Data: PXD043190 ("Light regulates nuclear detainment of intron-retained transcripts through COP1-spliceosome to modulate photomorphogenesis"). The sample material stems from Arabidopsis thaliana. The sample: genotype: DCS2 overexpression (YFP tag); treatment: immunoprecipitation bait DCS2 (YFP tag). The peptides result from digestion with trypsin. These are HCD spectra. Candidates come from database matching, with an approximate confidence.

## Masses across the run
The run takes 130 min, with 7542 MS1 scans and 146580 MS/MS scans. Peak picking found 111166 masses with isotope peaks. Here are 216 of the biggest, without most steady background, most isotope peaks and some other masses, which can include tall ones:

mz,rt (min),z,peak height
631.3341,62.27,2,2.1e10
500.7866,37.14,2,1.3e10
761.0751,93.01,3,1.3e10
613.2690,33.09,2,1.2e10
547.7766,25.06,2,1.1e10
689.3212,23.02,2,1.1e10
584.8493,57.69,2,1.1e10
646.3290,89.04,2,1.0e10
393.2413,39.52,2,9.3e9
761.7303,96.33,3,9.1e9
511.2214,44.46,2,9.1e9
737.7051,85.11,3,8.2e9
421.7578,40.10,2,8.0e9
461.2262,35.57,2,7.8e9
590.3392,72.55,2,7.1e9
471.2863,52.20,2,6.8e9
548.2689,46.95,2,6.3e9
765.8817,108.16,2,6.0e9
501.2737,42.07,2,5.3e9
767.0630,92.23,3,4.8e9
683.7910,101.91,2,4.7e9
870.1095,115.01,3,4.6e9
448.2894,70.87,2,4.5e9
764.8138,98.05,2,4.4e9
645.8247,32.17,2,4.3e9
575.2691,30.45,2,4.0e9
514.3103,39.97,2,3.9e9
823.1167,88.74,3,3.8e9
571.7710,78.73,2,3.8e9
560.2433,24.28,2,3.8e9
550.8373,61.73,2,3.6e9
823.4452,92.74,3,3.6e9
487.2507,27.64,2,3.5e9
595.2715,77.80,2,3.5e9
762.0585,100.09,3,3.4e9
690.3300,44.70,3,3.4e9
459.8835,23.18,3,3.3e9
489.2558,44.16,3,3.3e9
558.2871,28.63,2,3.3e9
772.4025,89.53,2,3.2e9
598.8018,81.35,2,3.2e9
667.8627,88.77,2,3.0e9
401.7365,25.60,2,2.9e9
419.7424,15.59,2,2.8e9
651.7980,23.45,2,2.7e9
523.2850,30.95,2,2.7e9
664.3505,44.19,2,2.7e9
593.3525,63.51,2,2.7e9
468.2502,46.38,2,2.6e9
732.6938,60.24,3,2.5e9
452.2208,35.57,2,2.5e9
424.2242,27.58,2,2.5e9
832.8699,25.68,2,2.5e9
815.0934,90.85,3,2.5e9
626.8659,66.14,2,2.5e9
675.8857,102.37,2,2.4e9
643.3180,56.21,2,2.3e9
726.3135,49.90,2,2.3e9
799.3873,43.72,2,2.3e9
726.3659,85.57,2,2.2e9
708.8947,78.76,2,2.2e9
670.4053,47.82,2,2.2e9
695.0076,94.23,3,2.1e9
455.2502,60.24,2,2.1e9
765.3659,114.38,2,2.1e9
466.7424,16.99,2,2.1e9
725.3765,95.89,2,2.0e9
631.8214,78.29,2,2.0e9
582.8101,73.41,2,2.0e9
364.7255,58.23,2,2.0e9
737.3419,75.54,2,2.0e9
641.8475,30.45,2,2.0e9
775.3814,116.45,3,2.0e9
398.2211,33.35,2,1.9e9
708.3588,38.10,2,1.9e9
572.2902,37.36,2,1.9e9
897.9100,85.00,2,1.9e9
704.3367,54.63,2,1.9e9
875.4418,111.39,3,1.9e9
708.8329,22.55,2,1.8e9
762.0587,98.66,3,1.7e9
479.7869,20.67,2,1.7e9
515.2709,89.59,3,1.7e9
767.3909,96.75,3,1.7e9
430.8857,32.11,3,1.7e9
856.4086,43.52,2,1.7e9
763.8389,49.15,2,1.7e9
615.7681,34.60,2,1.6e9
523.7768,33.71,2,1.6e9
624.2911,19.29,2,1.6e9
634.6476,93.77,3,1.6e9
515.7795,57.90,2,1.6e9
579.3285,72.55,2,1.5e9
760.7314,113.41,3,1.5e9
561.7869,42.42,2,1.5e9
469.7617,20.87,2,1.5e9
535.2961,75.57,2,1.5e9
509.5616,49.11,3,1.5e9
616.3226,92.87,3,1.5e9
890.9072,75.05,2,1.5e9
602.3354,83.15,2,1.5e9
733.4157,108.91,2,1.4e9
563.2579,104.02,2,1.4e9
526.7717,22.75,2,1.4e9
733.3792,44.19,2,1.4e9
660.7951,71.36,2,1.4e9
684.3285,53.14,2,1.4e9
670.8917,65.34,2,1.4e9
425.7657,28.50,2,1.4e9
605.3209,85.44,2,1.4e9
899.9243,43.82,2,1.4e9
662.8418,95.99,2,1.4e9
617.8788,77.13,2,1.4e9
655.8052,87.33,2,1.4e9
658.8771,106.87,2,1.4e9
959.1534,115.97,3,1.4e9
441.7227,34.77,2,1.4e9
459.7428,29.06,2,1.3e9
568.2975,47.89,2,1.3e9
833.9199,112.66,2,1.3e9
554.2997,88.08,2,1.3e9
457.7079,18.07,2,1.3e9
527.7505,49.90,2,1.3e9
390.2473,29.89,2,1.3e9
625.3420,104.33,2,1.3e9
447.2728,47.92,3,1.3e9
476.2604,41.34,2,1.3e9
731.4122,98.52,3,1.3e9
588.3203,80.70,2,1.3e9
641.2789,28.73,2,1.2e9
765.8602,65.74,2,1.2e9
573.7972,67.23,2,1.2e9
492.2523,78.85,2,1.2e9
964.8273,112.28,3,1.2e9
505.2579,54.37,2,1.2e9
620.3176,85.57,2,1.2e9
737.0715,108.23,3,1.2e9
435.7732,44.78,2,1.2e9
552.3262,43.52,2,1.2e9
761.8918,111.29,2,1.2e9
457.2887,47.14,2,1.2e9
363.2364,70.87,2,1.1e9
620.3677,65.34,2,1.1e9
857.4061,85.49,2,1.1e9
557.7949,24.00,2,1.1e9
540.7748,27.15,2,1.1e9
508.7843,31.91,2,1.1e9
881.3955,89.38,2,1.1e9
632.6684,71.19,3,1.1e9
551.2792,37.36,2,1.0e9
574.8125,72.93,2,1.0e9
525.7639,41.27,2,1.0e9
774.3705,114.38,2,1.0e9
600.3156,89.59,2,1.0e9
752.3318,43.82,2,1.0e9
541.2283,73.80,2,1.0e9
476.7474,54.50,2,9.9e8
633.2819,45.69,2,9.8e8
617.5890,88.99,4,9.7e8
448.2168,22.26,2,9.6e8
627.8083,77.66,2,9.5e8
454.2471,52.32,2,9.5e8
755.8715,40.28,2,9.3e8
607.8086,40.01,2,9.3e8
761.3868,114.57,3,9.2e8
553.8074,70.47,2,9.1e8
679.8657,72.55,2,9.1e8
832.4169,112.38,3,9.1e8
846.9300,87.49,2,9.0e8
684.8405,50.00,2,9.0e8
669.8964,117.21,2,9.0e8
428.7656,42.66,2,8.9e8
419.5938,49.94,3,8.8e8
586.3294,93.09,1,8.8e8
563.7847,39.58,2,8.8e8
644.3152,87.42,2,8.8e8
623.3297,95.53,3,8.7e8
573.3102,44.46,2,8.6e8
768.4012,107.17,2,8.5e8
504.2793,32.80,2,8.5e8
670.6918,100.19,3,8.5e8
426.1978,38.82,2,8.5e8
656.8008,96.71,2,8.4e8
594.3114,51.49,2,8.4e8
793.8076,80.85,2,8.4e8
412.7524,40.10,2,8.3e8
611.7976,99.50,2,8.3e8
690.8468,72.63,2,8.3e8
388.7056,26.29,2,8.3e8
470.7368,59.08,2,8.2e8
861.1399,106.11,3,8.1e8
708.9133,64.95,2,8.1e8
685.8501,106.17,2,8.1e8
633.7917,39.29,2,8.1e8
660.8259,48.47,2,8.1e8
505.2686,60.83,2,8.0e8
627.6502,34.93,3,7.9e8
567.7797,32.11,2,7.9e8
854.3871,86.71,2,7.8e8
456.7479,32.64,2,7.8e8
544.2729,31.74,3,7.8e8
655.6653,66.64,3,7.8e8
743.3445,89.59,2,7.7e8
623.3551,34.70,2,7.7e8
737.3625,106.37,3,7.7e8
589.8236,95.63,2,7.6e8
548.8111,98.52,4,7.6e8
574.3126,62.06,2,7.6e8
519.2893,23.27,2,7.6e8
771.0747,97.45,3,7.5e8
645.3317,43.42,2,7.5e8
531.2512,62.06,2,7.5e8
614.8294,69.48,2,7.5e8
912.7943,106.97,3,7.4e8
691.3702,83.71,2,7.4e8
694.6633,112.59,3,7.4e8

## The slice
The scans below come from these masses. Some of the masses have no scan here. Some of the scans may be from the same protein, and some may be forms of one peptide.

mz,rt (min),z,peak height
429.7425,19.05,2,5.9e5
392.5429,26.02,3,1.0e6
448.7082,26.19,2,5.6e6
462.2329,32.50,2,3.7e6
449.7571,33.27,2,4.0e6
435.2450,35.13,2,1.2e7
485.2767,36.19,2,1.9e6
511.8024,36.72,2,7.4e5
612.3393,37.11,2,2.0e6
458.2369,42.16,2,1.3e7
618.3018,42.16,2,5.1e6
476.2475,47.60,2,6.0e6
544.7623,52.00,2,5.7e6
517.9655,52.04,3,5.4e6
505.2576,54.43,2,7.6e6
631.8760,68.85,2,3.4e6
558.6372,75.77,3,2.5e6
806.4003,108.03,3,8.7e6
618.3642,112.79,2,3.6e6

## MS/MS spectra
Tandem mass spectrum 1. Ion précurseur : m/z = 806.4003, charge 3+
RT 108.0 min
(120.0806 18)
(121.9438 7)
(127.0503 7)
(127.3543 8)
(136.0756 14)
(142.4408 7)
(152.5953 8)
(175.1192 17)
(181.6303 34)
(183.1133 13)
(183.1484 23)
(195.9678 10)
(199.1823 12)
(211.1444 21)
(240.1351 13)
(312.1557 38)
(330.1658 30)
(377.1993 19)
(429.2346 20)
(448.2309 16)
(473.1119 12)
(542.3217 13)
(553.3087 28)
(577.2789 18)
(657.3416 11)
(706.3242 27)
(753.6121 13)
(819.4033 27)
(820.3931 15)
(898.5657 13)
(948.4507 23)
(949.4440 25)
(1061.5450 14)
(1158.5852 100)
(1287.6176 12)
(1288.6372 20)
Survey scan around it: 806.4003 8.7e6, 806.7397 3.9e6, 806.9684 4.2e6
Assignments:
1158.5852: y10
312.1557: b3-H2O
330.1658: b3
819.4033: y7
706.3242: y6
183.1484: PL-CO internal
948.4507: y8
211.1444: PL internal
429.2346: b4
377.1993: y3
577.2789: y5
175.1192: y1
448.2309: y4
1061.5450: y9
542.3217: b5
1287.6176: y11
Proposed peptides:
#1 DTIVLSTGENVEPLEIEEAAMR isolated at M+1 | confident, 99%
From: Long-chain-fatty-acid--[acyl-carrier-protein] ligase AEE15, chloroplastic (AAE15, Q8W471) (or a close relative)

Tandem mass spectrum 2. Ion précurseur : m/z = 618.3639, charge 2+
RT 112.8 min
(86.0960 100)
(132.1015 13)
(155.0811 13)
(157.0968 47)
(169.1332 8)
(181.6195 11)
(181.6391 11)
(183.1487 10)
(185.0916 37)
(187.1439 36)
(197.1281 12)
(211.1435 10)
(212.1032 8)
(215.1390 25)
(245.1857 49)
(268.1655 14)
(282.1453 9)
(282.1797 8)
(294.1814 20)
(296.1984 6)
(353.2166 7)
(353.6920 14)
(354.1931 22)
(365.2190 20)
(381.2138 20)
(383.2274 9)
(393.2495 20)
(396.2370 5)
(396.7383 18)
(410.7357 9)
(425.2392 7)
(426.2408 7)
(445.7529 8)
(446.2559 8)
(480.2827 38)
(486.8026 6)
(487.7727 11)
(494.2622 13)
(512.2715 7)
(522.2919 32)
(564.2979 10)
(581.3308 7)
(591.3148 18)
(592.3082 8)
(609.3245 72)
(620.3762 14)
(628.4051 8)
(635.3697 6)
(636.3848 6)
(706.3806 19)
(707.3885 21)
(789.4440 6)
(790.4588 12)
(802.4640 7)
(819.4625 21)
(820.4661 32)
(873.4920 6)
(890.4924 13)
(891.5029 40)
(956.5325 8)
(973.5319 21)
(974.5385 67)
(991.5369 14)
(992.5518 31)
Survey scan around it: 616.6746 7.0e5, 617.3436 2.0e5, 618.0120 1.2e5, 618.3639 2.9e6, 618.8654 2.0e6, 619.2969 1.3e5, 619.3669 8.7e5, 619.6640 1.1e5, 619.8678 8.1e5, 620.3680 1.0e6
Assignments:
86.0960: immonium L/I
609.3245: b6
245.1857: y2
157.0968: a2
480.2827: b5
185.0916: b2
187.1439: TL-CO internal
522.2919: PPVVE internal
215.1390: TL internal
973.5319: b10-H2O
819.4625: b8
381.2138: b4
393.2495: PPVV internal
294.1814: PPV internal
706.3806: b7
591.3148: b6-H2O
991.5369: b10
890.4924: b9
132.1015: y1
197.1281: PV internal
211.1435: PI internal
183.1487: PI-CO internal
282.1453: b3
383.2274: PIAT internal
169.1332: PV-CO internal
282.1797: PIA internal
425.2392: PVVE internal
353.2166: a4
581.3308: a6
296.1984: PVV internal
Proposed peptides:
#1 SPPVVEPIATLL | confident, 99%
From: Eukaryotic translation initiation factor isoform 4G-1 (EIF(ISO)4G1, Q93ZT6)

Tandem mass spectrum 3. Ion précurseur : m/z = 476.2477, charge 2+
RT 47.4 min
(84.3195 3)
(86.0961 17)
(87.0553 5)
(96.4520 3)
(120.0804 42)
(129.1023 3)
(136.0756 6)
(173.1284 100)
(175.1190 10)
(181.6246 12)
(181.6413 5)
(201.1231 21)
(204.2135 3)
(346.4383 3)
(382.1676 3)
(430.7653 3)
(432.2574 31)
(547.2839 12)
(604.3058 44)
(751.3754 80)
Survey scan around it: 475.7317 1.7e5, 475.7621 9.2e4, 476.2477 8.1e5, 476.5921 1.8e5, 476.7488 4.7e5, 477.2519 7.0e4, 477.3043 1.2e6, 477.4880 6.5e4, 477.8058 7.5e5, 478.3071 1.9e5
Assignments:
173.1284: a2
751.3754: y7
604.3058: y6
120.0804: immonium F
432.2574: y4
201.1231: b2
86.0961: immonium L/I
547.2839: y5
175.1190: y1
Proposed peptides:
#1 SLFGDSAVR | confident, 99%
From: Aldehyde dehydrogenase family 3 member H1 (ALDH3H1, Q70DU8)

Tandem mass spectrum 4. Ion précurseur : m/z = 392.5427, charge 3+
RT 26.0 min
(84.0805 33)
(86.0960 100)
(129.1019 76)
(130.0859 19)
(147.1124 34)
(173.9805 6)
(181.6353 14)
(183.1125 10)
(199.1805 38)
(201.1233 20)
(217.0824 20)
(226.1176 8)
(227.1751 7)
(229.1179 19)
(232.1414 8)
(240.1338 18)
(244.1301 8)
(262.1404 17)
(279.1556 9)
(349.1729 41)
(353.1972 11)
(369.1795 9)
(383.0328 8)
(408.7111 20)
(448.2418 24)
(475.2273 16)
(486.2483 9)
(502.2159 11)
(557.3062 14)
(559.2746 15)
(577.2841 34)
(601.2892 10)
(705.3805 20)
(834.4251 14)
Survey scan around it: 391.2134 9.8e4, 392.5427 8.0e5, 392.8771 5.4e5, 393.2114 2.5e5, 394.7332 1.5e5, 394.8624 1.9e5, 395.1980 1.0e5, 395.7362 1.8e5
Assignments:
86.0960: immonium L/I
129.1019: y1-H2O
349.1729: y3
199.1805: a2
147.1124: y1
577.2841: y5
84.0805: immonium K-NH3
448.2418: y4
201.1233: LD-CO internal
705.3805: y6
408.7111: y7-H2O++
229.1179: LD internal
130.0859: y1-NH3
262.1404: y2
475.2273: y8++
559.2746: y5-H2O
834.4251: y7
353.1972: y6++
502.2159: DEKE internal
244.1301: y2-H2O
227.1751: b2
Proposed peptides:
#1 LLDEKEVSDK | confident, 99%
From: Aldehyde dehydrogenase family 3 member H1 (ALDH3H1, Q70DU8)

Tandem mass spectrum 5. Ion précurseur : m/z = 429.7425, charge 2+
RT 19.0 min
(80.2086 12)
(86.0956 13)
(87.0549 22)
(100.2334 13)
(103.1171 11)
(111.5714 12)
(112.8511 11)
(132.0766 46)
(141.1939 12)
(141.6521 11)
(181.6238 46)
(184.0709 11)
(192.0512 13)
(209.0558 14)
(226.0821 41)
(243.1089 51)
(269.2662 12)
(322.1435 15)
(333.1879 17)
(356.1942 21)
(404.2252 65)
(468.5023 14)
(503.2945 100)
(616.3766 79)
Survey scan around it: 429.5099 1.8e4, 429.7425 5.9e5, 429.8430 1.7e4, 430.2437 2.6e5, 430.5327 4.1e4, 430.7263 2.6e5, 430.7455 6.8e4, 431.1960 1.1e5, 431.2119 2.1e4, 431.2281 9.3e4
Assignments:
503.2945: y5
616.3766: y6
404.2252: y4
243.1089: b2
226.0821: b2-NH3
87.0549: a1
356.1942: b3
333.1879: y3
86.0956: immonium L/I
Proposed peptides:
#1 NQLVAGTR | confident, 99%
From: AT4g38690/F20M13_250 (F20M13.250, Q9SZP6)

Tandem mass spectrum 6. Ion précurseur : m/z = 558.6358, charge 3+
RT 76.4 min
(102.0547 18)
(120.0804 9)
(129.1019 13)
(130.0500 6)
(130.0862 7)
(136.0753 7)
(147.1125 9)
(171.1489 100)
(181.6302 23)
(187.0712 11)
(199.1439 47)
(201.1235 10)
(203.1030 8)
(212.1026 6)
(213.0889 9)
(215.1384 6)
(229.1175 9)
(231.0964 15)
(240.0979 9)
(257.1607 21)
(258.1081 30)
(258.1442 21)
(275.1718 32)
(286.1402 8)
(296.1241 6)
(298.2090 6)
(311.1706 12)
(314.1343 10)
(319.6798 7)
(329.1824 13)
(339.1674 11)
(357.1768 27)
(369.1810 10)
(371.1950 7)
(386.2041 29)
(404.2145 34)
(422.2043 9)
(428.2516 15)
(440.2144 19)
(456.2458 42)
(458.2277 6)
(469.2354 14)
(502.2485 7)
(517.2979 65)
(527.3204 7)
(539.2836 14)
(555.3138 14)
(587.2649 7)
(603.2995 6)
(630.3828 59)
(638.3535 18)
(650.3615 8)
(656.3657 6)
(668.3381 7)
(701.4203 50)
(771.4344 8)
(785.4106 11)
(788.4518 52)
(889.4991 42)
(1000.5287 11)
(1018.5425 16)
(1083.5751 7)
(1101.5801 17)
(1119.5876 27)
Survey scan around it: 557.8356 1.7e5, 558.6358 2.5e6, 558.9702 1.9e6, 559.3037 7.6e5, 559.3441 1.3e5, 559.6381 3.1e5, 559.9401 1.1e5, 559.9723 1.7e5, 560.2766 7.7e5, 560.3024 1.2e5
Assignments:
171.1489: a2
517.2979: y4
630.3828: y5
788.4518: y7
701.4203: y6
199.1439: b2
889.4991: y8
456.2458: b5
404.2145: y3
275.1718: y2
258.1081: EQ internal
386.2041: y3-H2O
357.1768: VEGA internal
1119.5876: y10
258.1442: y2-NH3
257.1607: y2-H2O
102.0547: immonium E
638.3535: b7-H2O
1101.5801: y10-H2O
1018.5425: y9
428.2516: a5
231.0964: TE internal
555.3138: b6
329.1824: GAVT internal
129.1019: y1-H2O
1000.5287: y9-H2O
187.0712: EG internal
785.4106: b8
201.1235: VT internal
229.1175: VE internal
147.1125: y1
240.0979: EQ-H2O internal
213.0889: TE-H2O internal
286.1402: VEG internal
203.1030: TE-CO internal
527.3204: a6
371.1950: LEQ internal
130.0862: y1-NH3
656.3657: b7
Proposed peptides:
#1 VVEGAVTETSALLEQK | confident, 99%
From: Aldehyde dehydrogenase family 3 member H1 (ALDH3H1, Q70DU8)

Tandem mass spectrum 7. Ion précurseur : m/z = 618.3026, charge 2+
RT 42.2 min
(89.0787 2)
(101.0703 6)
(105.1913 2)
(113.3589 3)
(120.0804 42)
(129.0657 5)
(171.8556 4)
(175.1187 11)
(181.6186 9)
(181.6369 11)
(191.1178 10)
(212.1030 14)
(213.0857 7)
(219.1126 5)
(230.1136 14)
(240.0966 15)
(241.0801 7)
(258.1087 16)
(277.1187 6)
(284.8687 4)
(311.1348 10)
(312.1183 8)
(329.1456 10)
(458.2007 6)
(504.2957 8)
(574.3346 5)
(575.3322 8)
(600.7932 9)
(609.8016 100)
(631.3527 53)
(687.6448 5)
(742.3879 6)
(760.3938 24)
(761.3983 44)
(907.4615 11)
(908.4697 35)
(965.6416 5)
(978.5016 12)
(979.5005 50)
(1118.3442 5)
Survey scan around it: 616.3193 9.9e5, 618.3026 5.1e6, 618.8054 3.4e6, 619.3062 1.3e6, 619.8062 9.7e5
Assignments:
631.3527: y6
120.0804: immonium F
760.3938: y7
258.1087: b2
240.0966: b2-H2O
230.1136: a2
978.5016: y9
175.1187: y1
907.4615: y8
311.1348: b3-H2O
329.1456: b3
191.1178: AF-CO internal
312.1183: b3-NH3
241.0801: b2-NH3
742.3879: y7-H2O
277.1187: FE internal
101.0703: a1
458.2007: b4-H2O
129.0657: GA internal
574.3346: y5
219.1126: AF internal
Proposed peptides:
#1 QEAFEGASQLR | confident, 99%
From: Eukaryotic translation initiation factor isoform 4G-1 (EIF(ISO)4G1, Q93ZT6)

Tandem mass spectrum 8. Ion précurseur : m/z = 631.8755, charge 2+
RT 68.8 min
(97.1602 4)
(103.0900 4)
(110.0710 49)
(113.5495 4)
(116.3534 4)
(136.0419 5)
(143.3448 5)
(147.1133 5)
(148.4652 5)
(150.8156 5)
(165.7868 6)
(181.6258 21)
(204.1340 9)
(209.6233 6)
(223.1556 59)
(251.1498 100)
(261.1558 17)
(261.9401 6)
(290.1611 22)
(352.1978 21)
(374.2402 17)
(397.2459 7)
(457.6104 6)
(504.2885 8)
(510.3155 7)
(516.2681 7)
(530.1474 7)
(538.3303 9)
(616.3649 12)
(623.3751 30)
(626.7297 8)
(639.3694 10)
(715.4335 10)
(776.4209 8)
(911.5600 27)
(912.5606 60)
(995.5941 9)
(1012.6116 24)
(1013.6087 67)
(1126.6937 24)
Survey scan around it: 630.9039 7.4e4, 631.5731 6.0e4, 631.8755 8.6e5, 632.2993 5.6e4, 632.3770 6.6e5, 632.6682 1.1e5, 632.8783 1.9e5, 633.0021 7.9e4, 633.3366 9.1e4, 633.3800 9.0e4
Assignments:
251.1498: b2
223.1556: a2
110.0710: immonium H
911.5600: y9
1012.6116: y10
352.1978: b3
261.1558: y3
374.2402: y4
616.3649: y6
715.4335: y7
204.1340: y2
397.2459: TPVV internal
147.1133: y1
Proposed peptides:
#1 HLTPVVLELGGK | confident, 99%
From: Aldehyde dehydrogenase family 3 member H1 (ALDH3H1, Q70DU8)

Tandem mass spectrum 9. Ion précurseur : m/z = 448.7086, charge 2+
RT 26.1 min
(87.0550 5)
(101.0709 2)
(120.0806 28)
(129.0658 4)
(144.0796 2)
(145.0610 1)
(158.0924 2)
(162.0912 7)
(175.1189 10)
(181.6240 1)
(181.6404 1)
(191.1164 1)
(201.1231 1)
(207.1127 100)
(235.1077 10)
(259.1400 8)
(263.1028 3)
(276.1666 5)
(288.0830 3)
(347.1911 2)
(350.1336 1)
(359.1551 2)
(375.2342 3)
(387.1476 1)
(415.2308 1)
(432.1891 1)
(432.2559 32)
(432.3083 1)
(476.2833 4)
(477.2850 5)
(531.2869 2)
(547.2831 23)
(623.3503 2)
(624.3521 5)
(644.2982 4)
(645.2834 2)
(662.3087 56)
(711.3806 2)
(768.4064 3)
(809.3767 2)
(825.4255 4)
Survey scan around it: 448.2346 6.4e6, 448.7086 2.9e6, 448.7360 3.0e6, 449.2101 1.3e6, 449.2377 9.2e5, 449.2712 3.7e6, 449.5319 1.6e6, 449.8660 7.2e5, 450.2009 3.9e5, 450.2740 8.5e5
Assignments:
207.1127: a2
662.3087: y6
432.2559: y4
120.0806: immonium F
547.2831: y5
175.1189: y1
235.1077: b2
259.1400: y2-NH3
276.1666: y2
644.2982: y6-H2O
288.0830: DDG internal
375.2342: y3
263.1028: FD internal
645.2834: y6-NH3
158.0924: y1-NH3
809.3767: y7
415.2308: y4-NH3
201.1231: VT internal
350.1336: b3
387.1476: DDGV internal
Proposed peptides:
#1 SFDDGVTR | confident, 99%
From: Aldehyde dehydrogenase family 3 member H1 (ALDH3H1, Q70DU8)

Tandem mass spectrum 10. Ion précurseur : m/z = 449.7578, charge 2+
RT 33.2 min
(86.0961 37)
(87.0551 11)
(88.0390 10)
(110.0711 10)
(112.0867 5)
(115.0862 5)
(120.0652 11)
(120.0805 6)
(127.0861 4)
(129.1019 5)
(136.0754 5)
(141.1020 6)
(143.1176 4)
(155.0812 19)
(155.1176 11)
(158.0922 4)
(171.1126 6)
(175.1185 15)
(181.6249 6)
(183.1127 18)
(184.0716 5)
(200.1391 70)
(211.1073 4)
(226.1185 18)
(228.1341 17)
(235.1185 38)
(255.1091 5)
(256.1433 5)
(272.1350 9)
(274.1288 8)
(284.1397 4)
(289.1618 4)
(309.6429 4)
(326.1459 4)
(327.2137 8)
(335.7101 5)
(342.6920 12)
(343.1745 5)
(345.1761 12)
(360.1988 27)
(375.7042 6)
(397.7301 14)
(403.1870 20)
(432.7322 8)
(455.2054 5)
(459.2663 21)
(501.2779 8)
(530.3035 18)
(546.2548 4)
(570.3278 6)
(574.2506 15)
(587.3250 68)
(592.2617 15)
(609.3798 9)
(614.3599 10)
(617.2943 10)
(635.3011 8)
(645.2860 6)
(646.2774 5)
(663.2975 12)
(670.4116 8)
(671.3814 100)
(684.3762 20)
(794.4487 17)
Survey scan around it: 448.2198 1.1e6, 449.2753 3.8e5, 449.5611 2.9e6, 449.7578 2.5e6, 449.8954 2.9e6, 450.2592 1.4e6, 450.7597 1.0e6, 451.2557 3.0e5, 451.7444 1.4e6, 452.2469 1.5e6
Assignments:
671.3814: y7
200.1391: a2
86.0961: immonium L/I
226.1185: PGA internal
228.1341: b2
345.1761: y4
87.0551: a1
120.0652: y1
614.3599: y6
327.2137: GLR internal
501.2779: y5
112.0867: immonium R-NH3
211.1073: b2-NH3
Proposed peptides:
#1 NLGLRPGAT | confident, 98%
From: Eukaryotic translation initiation factor isoform 4G-1 (EIF(ISO)4G1, Q93ZT6)

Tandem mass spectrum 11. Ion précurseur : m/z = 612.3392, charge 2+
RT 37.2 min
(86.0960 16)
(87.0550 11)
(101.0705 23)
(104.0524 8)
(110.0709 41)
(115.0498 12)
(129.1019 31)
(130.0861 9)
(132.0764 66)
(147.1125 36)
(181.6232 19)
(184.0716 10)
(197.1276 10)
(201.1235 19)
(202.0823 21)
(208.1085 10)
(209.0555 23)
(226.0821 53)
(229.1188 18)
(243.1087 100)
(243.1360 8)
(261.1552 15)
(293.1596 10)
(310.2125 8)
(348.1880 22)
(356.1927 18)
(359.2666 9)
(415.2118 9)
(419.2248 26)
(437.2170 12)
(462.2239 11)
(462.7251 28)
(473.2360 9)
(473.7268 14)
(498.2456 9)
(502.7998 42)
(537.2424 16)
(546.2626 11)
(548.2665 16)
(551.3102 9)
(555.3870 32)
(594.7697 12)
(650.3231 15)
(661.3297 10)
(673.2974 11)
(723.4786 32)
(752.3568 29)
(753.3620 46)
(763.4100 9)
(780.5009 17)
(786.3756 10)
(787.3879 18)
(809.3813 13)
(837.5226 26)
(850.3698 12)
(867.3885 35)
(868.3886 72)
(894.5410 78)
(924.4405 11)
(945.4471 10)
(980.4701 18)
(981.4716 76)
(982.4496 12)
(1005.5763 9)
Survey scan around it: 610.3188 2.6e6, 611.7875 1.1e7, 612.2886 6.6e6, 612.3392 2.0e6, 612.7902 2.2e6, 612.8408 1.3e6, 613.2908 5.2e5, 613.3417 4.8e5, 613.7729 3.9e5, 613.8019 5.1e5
Assignments:
243.1087: QGG internal
894.5410: y10
147.1125: y1
555.3870: y5
723.4786: y7
129.1019: y1-H2O
837.5226: y9
101.0705: immonium Q
202.0823: b2
780.5009: y8
86.0960: immonium L/I
87.0550: immonium N
184.0716: b2-H2O
1005.5763: y11-NH3
359.2666: y3
130.0861: y1-NH3
310.2125: PVL internal
Proposed peptides:
#1 SNQGGGPAPVLVK | confident, 99%
From: Eukaryotic translation initiation factor isoform 4G-1 (EIF(ISO)4G1, Q93ZT6)

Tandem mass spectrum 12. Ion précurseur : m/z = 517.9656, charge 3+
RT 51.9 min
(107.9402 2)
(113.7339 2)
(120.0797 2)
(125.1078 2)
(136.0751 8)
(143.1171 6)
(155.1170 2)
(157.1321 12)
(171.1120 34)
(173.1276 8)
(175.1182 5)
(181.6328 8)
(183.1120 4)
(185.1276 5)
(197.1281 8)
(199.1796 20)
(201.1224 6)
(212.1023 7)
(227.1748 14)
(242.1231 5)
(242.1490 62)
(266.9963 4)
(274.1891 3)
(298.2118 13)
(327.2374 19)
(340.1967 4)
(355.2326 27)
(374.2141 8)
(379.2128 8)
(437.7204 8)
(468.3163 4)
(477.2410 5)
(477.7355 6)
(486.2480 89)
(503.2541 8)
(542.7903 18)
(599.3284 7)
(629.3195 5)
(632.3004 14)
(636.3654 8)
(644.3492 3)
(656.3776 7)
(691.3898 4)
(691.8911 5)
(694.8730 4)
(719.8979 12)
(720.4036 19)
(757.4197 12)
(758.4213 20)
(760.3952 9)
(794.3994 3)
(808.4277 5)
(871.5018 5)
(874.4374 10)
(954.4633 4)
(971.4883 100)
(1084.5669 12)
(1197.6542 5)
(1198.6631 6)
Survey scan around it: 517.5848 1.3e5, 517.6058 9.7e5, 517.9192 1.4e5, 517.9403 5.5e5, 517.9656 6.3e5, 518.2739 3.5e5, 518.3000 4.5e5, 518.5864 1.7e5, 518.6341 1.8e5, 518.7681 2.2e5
Assignments:
971.4883: y8
486.2480: y8++
242.1490: b3
171.1120: b2
355.2326: b4
199.1796: II-CO internal
720.4036: y13++ M+1
327.2374: a4
542.7903: y9++
227.1748: II internal
632.3004: y5
298.2118: AII internal
719.8979: y13++
1084.5669: y9
157.1321: AI-CO internal
874.4374: y7
760.3952: y6
374.2141: y3
437.7204: y7++
503.2541: y4
212.1023: PN internal
599.3284: y10++
143.1171: a2
477.7355: y8-NH3++
1198.6631: y10 M+1
185.1276: AI internal
1197.6542: y10
691.8911: y12++ M+1
477.2410: y8-H2O++
175.1182: y1
340.1967: PNK internal
691.3898: y12++
468.3163: b5
954.4633: y8-NH3
Proposed peptides:
#1 LGAIIIPNKEEAQR | confident, 99%
From: Long-chain-fatty-acid--[acyl-carrier-protein] ligase AEE15, chloroplastic (AAE15, Q8W471)

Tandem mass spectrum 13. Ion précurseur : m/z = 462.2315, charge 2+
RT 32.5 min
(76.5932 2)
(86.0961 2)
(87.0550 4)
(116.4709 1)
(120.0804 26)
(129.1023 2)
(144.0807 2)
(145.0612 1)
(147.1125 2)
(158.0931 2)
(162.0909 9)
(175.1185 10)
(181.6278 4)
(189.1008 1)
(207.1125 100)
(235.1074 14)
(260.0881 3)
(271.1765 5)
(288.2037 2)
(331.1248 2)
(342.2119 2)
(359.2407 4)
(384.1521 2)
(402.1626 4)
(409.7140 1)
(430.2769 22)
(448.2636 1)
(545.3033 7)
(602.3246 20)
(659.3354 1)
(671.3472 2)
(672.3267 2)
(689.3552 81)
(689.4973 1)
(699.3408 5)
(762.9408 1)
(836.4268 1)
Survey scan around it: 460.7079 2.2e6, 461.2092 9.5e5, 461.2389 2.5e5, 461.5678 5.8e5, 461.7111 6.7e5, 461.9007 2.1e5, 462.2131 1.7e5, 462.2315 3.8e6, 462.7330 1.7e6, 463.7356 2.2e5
Assignments:
207.1125: a2
689.3552: y7
120.0804: immonium F
430.2769: y4
602.3246: y6
235.1074: b2
175.1185: y1
545.3033: y5
271.1765: y2-NH3
359.2407: y3
260.0881: SGD internal
288.2037: y2
86.0961: immonium L/I
342.2119: y3-NH3
671.3472: y7-H2O
672.3267: y7-NH3
158.0931: y1-NH3
331.1248: SGDA internal
145.0612: SG internal
409.7140: y8-H2O++
836.4268: y8
Proposed peptides:
#1 SFSGDAALR | confident, 99%
From: Long-chain-fatty-acid--[acyl-carrier-protein] ligase AEE15, chloroplastic (AAE15, Q8W471)

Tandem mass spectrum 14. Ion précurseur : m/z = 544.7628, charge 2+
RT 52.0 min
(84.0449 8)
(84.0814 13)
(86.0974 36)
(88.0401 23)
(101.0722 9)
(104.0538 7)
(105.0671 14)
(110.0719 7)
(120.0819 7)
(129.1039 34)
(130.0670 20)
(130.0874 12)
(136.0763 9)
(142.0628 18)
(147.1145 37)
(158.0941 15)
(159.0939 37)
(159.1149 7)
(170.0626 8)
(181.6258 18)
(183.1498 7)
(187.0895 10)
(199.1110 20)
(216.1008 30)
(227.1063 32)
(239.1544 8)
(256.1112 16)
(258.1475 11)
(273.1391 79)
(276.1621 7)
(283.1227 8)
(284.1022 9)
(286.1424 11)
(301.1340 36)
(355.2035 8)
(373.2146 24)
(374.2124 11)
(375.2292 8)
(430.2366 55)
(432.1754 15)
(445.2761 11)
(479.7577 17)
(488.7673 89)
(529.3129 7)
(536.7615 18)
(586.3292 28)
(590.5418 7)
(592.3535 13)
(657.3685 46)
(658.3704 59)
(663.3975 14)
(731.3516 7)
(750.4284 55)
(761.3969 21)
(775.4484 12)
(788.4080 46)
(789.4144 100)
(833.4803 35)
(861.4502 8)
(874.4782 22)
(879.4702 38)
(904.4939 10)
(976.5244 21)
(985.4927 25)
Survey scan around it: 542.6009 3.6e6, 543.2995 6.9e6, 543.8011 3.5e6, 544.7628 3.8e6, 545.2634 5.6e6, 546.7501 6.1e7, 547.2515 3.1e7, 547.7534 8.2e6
Assignments:
273.1391: a2
430.2366: y4
788.4080: y8
657.3685: y7
147.1145: y1
159.0939: immonium W
301.1340: b2
129.1039: y1-H2O
586.3292: y6
373.2146: y3
432.1754: b3
84.0814: immonium K-NH3
130.0874: y1-NH3
258.1475: y2-H2O
283.1227: b2-H2O
84.0449: immonium E-H2O
355.2035: y3-H2O
276.1621: y2
529.3129: y5
104.0538: immonium M
Proposed peptides:
#1 NWMAGVGPEK | confident, 99%
From: AT4g38690/F20M13_250 (F20M13.250, Q9SZP6)

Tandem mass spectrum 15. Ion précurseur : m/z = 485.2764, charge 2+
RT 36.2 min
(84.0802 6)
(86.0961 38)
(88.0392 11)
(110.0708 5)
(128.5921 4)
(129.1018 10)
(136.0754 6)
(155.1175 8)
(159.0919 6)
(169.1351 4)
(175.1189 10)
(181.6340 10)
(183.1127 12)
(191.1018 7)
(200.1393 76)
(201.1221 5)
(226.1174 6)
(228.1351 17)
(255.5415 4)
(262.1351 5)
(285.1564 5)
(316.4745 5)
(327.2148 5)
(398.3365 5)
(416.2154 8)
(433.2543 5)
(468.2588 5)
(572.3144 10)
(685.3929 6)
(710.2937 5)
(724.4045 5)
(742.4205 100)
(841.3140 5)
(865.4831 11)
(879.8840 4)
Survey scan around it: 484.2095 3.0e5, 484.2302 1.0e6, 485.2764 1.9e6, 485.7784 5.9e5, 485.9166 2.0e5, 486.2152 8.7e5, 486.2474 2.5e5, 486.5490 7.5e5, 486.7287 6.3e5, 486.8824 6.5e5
Relative to scan 10, this peptide measures about 71.04 Da heavier. Shared peaks include scan 10's b2. Shifted by that mass: that scan's y1 to 191.1018 (y2 here), y4 to 416.2154 (y5 here), y5 to 572.3144 (y6 here), y6 to 685.3929 (y7 here), y7 to 742.4205 (y8 here).
Assignments:
742.4205: y8
200.1393: a2
86.0961: immonium L/I
228.1351: b2
572.3144: y6
416.2154: y5
191.1018: y2
685.3929: y7
226.1174: PGA internal
327.2148: GLR internal
285.1564: b3
724.4045: y8-H2O
262.1351: y3
Proposed peptides:
#1 NLGLRPGATA | confident, 99%
From: Eukaryotic translation initiation factor isoform 4G-1 (EIF(ISO)4G1, Q93ZT6)

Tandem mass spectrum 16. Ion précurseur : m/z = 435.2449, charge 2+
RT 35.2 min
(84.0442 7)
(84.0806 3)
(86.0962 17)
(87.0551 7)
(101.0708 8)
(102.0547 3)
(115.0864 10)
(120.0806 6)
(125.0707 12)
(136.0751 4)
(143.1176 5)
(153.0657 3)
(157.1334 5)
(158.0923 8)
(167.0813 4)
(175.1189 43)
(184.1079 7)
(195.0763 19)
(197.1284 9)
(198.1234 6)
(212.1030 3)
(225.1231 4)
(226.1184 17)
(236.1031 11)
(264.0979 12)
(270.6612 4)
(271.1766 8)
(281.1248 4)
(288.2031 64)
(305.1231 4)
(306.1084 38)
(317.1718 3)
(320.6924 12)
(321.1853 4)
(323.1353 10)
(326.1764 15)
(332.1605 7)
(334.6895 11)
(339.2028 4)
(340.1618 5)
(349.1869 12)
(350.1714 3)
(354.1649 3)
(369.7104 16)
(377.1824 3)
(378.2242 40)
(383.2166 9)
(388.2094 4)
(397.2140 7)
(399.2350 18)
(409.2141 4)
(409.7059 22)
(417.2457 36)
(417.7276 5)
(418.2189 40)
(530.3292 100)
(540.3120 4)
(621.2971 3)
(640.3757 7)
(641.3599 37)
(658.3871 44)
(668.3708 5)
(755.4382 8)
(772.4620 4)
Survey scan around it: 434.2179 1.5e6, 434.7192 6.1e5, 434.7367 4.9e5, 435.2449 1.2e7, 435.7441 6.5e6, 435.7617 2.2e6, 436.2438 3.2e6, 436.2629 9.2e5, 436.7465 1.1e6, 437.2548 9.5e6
Assignments:
530.3292: y4
288.2031: y2
658.3871: y5
175.1189: y1
378.2242: y6++
641.3599: y5-NH3
417.2457: y3
195.0763: b2-NH3
399.2350: y3-H2O
226.1184: PQ internal
86.0962: immonium L/I
369.7104: y6-NH3++
320.6924: y5-H2O++
323.1353: b3-NH3
101.0708: immonium Q
755.4382: y6
271.1766: y2-NH3
158.0923: y1-NH3
640.3757: y5-H2O
184.1079: a2
84.0442: immonium E-H2O
87.0551: a1
198.1234: PQ-CO internal
340.1618: b3
321.1853: y5-NH3++
339.2028: PQL internal
212.1030: b2
102.0547: immonium E
Proposed peptides:
#1 NPQLELR | confident, 99%
From: Eukaryotic translation initiation factor isoform 4G-1 (EIF(ISO)4G1, Q93ZT6)

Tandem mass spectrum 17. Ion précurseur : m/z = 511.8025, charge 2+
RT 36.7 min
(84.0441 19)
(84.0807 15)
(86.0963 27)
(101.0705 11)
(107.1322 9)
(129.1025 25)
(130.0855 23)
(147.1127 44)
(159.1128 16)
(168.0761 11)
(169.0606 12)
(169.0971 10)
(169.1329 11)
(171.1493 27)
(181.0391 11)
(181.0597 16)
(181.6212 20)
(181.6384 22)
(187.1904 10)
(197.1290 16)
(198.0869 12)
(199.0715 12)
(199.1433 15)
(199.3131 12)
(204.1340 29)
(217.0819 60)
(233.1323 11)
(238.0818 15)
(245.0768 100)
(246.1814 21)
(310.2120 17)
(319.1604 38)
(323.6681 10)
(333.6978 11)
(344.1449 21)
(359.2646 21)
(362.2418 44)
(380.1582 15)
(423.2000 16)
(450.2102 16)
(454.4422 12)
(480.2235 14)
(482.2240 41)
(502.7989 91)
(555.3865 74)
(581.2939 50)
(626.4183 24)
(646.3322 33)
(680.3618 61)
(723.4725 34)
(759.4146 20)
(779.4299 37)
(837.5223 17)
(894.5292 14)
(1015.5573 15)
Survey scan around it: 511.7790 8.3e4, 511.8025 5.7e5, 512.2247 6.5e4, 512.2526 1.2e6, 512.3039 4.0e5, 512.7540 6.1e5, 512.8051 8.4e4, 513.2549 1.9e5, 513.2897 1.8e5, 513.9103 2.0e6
Against scan 11, the neutral mass is about 201.07 Da lighter. Shared peaks include that scan's y1, y3, y5, y7 and y9.
Assignments:
502.7989: precursor-H2O++
555.3865: y5
362.2418: y7++
147.1127: y1
723.4725: y7
646.3322: b8-H2O
86.0963: immonium L/I
129.1025: y1-H2O
626.4183: y6
130.0855: y1-NH3
246.1814: y2
359.2646: y3
759.4146: b9-H2O
84.0441: immonium Q-NH3
837.5223: y9
310.2120: PVL internal
450.2102: b6-H2O
380.1582: b5-NH3
84.0807: immonium K-NH3
169.0606: b2-NH3
101.0705: a1
168.0761: b2-H2O
Proposed peptides:
#1 QGGGPAPVLVK | confident, 99%
From: Eukaryotic translation initiation factor isoform 4G-1 (EIF(ISO)4G1, Q93ZT6)

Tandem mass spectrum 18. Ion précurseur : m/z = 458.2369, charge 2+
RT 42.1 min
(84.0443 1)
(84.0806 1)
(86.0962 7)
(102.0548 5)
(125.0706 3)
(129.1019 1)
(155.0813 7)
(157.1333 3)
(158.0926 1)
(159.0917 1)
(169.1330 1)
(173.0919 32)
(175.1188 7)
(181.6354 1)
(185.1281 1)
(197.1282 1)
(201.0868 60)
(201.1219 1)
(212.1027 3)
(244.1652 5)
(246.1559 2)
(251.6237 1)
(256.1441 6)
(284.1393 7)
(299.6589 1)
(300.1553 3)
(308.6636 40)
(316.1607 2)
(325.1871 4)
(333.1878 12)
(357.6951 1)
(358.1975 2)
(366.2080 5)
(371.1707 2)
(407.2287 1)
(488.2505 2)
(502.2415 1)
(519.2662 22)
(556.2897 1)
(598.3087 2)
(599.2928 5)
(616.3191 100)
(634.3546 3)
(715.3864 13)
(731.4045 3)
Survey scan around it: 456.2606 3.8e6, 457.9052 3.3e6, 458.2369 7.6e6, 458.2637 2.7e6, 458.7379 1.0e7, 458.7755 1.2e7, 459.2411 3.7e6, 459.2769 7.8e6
Assignments:
616.3191: y5
201.0868: b2
308.6636: y5++
173.0919: a2
519.2662: y4
715.3864: y6
333.1878: y3
284.1393: PW internal
175.1188: y1
256.1441: PW-CO internal
102.0548: immonium E
599.2928: y5-NH3
300.1553: b3
371.1707: PWS internal
598.3087: y5-H2O
358.1975: y6++
246.1559: y2
316.1607: y3-NH3
502.2415: y4-NH3
169.1330: VP-CO internal
158.0926: y1-NH3
197.1282: VP internal
251.6237: y4-NH3++
84.0443: immonium E-H2O
159.0917: immonium W
299.6589: y5-H2O++
Proposed peptides:
#1 AEVPWSAR | confident, 99%
From: Eukaryotic translation initiation factor isoform 4G-1 (EIF(ISO)4G1, Q93ZT6)

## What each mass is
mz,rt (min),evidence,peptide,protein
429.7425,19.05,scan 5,NQLVAGTR,F20M13.250
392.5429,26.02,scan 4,LLDEKEVSDK,ALDH3H1
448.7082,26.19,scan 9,SFDDGVTR,ALDH3H1
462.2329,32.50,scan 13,SFSGDAALR,AAE15
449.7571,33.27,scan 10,NLGLRPGAT,EIF(ISO)4G1
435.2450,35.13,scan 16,NPQLELR,EIF(ISO)4G1
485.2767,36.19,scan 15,NLGLRPGATA,EIF(ISO)4G1
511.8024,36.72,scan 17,QGGGPAPVLVK,EIF(ISO)4G1
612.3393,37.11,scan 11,SNQGGGPAPVLVK,EIF(ISO)4G1
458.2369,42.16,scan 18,AEVPWSAR,EIF(ISO)4G1
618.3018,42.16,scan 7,QEAFEGASQLR,EIF(ISO)4G1
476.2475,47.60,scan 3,SLFGDSAVR,ALDH3H1
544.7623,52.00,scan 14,NWMAGVGPEK,F20M13.250
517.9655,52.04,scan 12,LGAIIIPNKEEAQR,AAE15
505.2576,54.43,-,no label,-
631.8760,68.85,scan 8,HLTPVVLELGGK,ALDH3H1
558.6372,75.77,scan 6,VVEGAVTETSALLEQK,ALDH3H1
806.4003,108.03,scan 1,DTIVLSTGENVEPLEIEEAAMR isolated at M+1,AAE15 (or a close relative)
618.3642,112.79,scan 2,SPPVVEPIATLL,EIF(ISO)4G1

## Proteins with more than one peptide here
- Scans 1, 12 and 13: 3 peptides of Long-chain-fatty-acid--[acyl-carrier-protein] ligase AEE15, chloroplastic (AAE15, Q8W471). These scans cover residues 84-92, 606-627 and 644-657 of its 727 residues. 1 of the peptides could also come from a close relative.
- Scans 2, 7, 10, 11, 15, 16, 17 and 18: 8 peptides of Eukaryotic translation initiation factor isoform 4G-1 (EIF(ISO)4G1, Q93ZT6). These scans cover residues 185-205, 305-315, 420-426, 464-473 and 665-676 of its 780 residues.
- Scans 3, 4, 6, 8 and 9: 5 peptides of Aldehyde dehydrogenase family 3 member H1 (ALDH3H1, Q70DU8). These scans cover residues 22-29, 173-188, 211-222, 306-315 and 445-453 of its 484 residues.
- Scans 5 and 14: 2 peptides of AT4g38690/F20M13_250 (F20M13.250, Q9SZP6). These scans cover residues 45-54 and 92-99 of its 318 residues.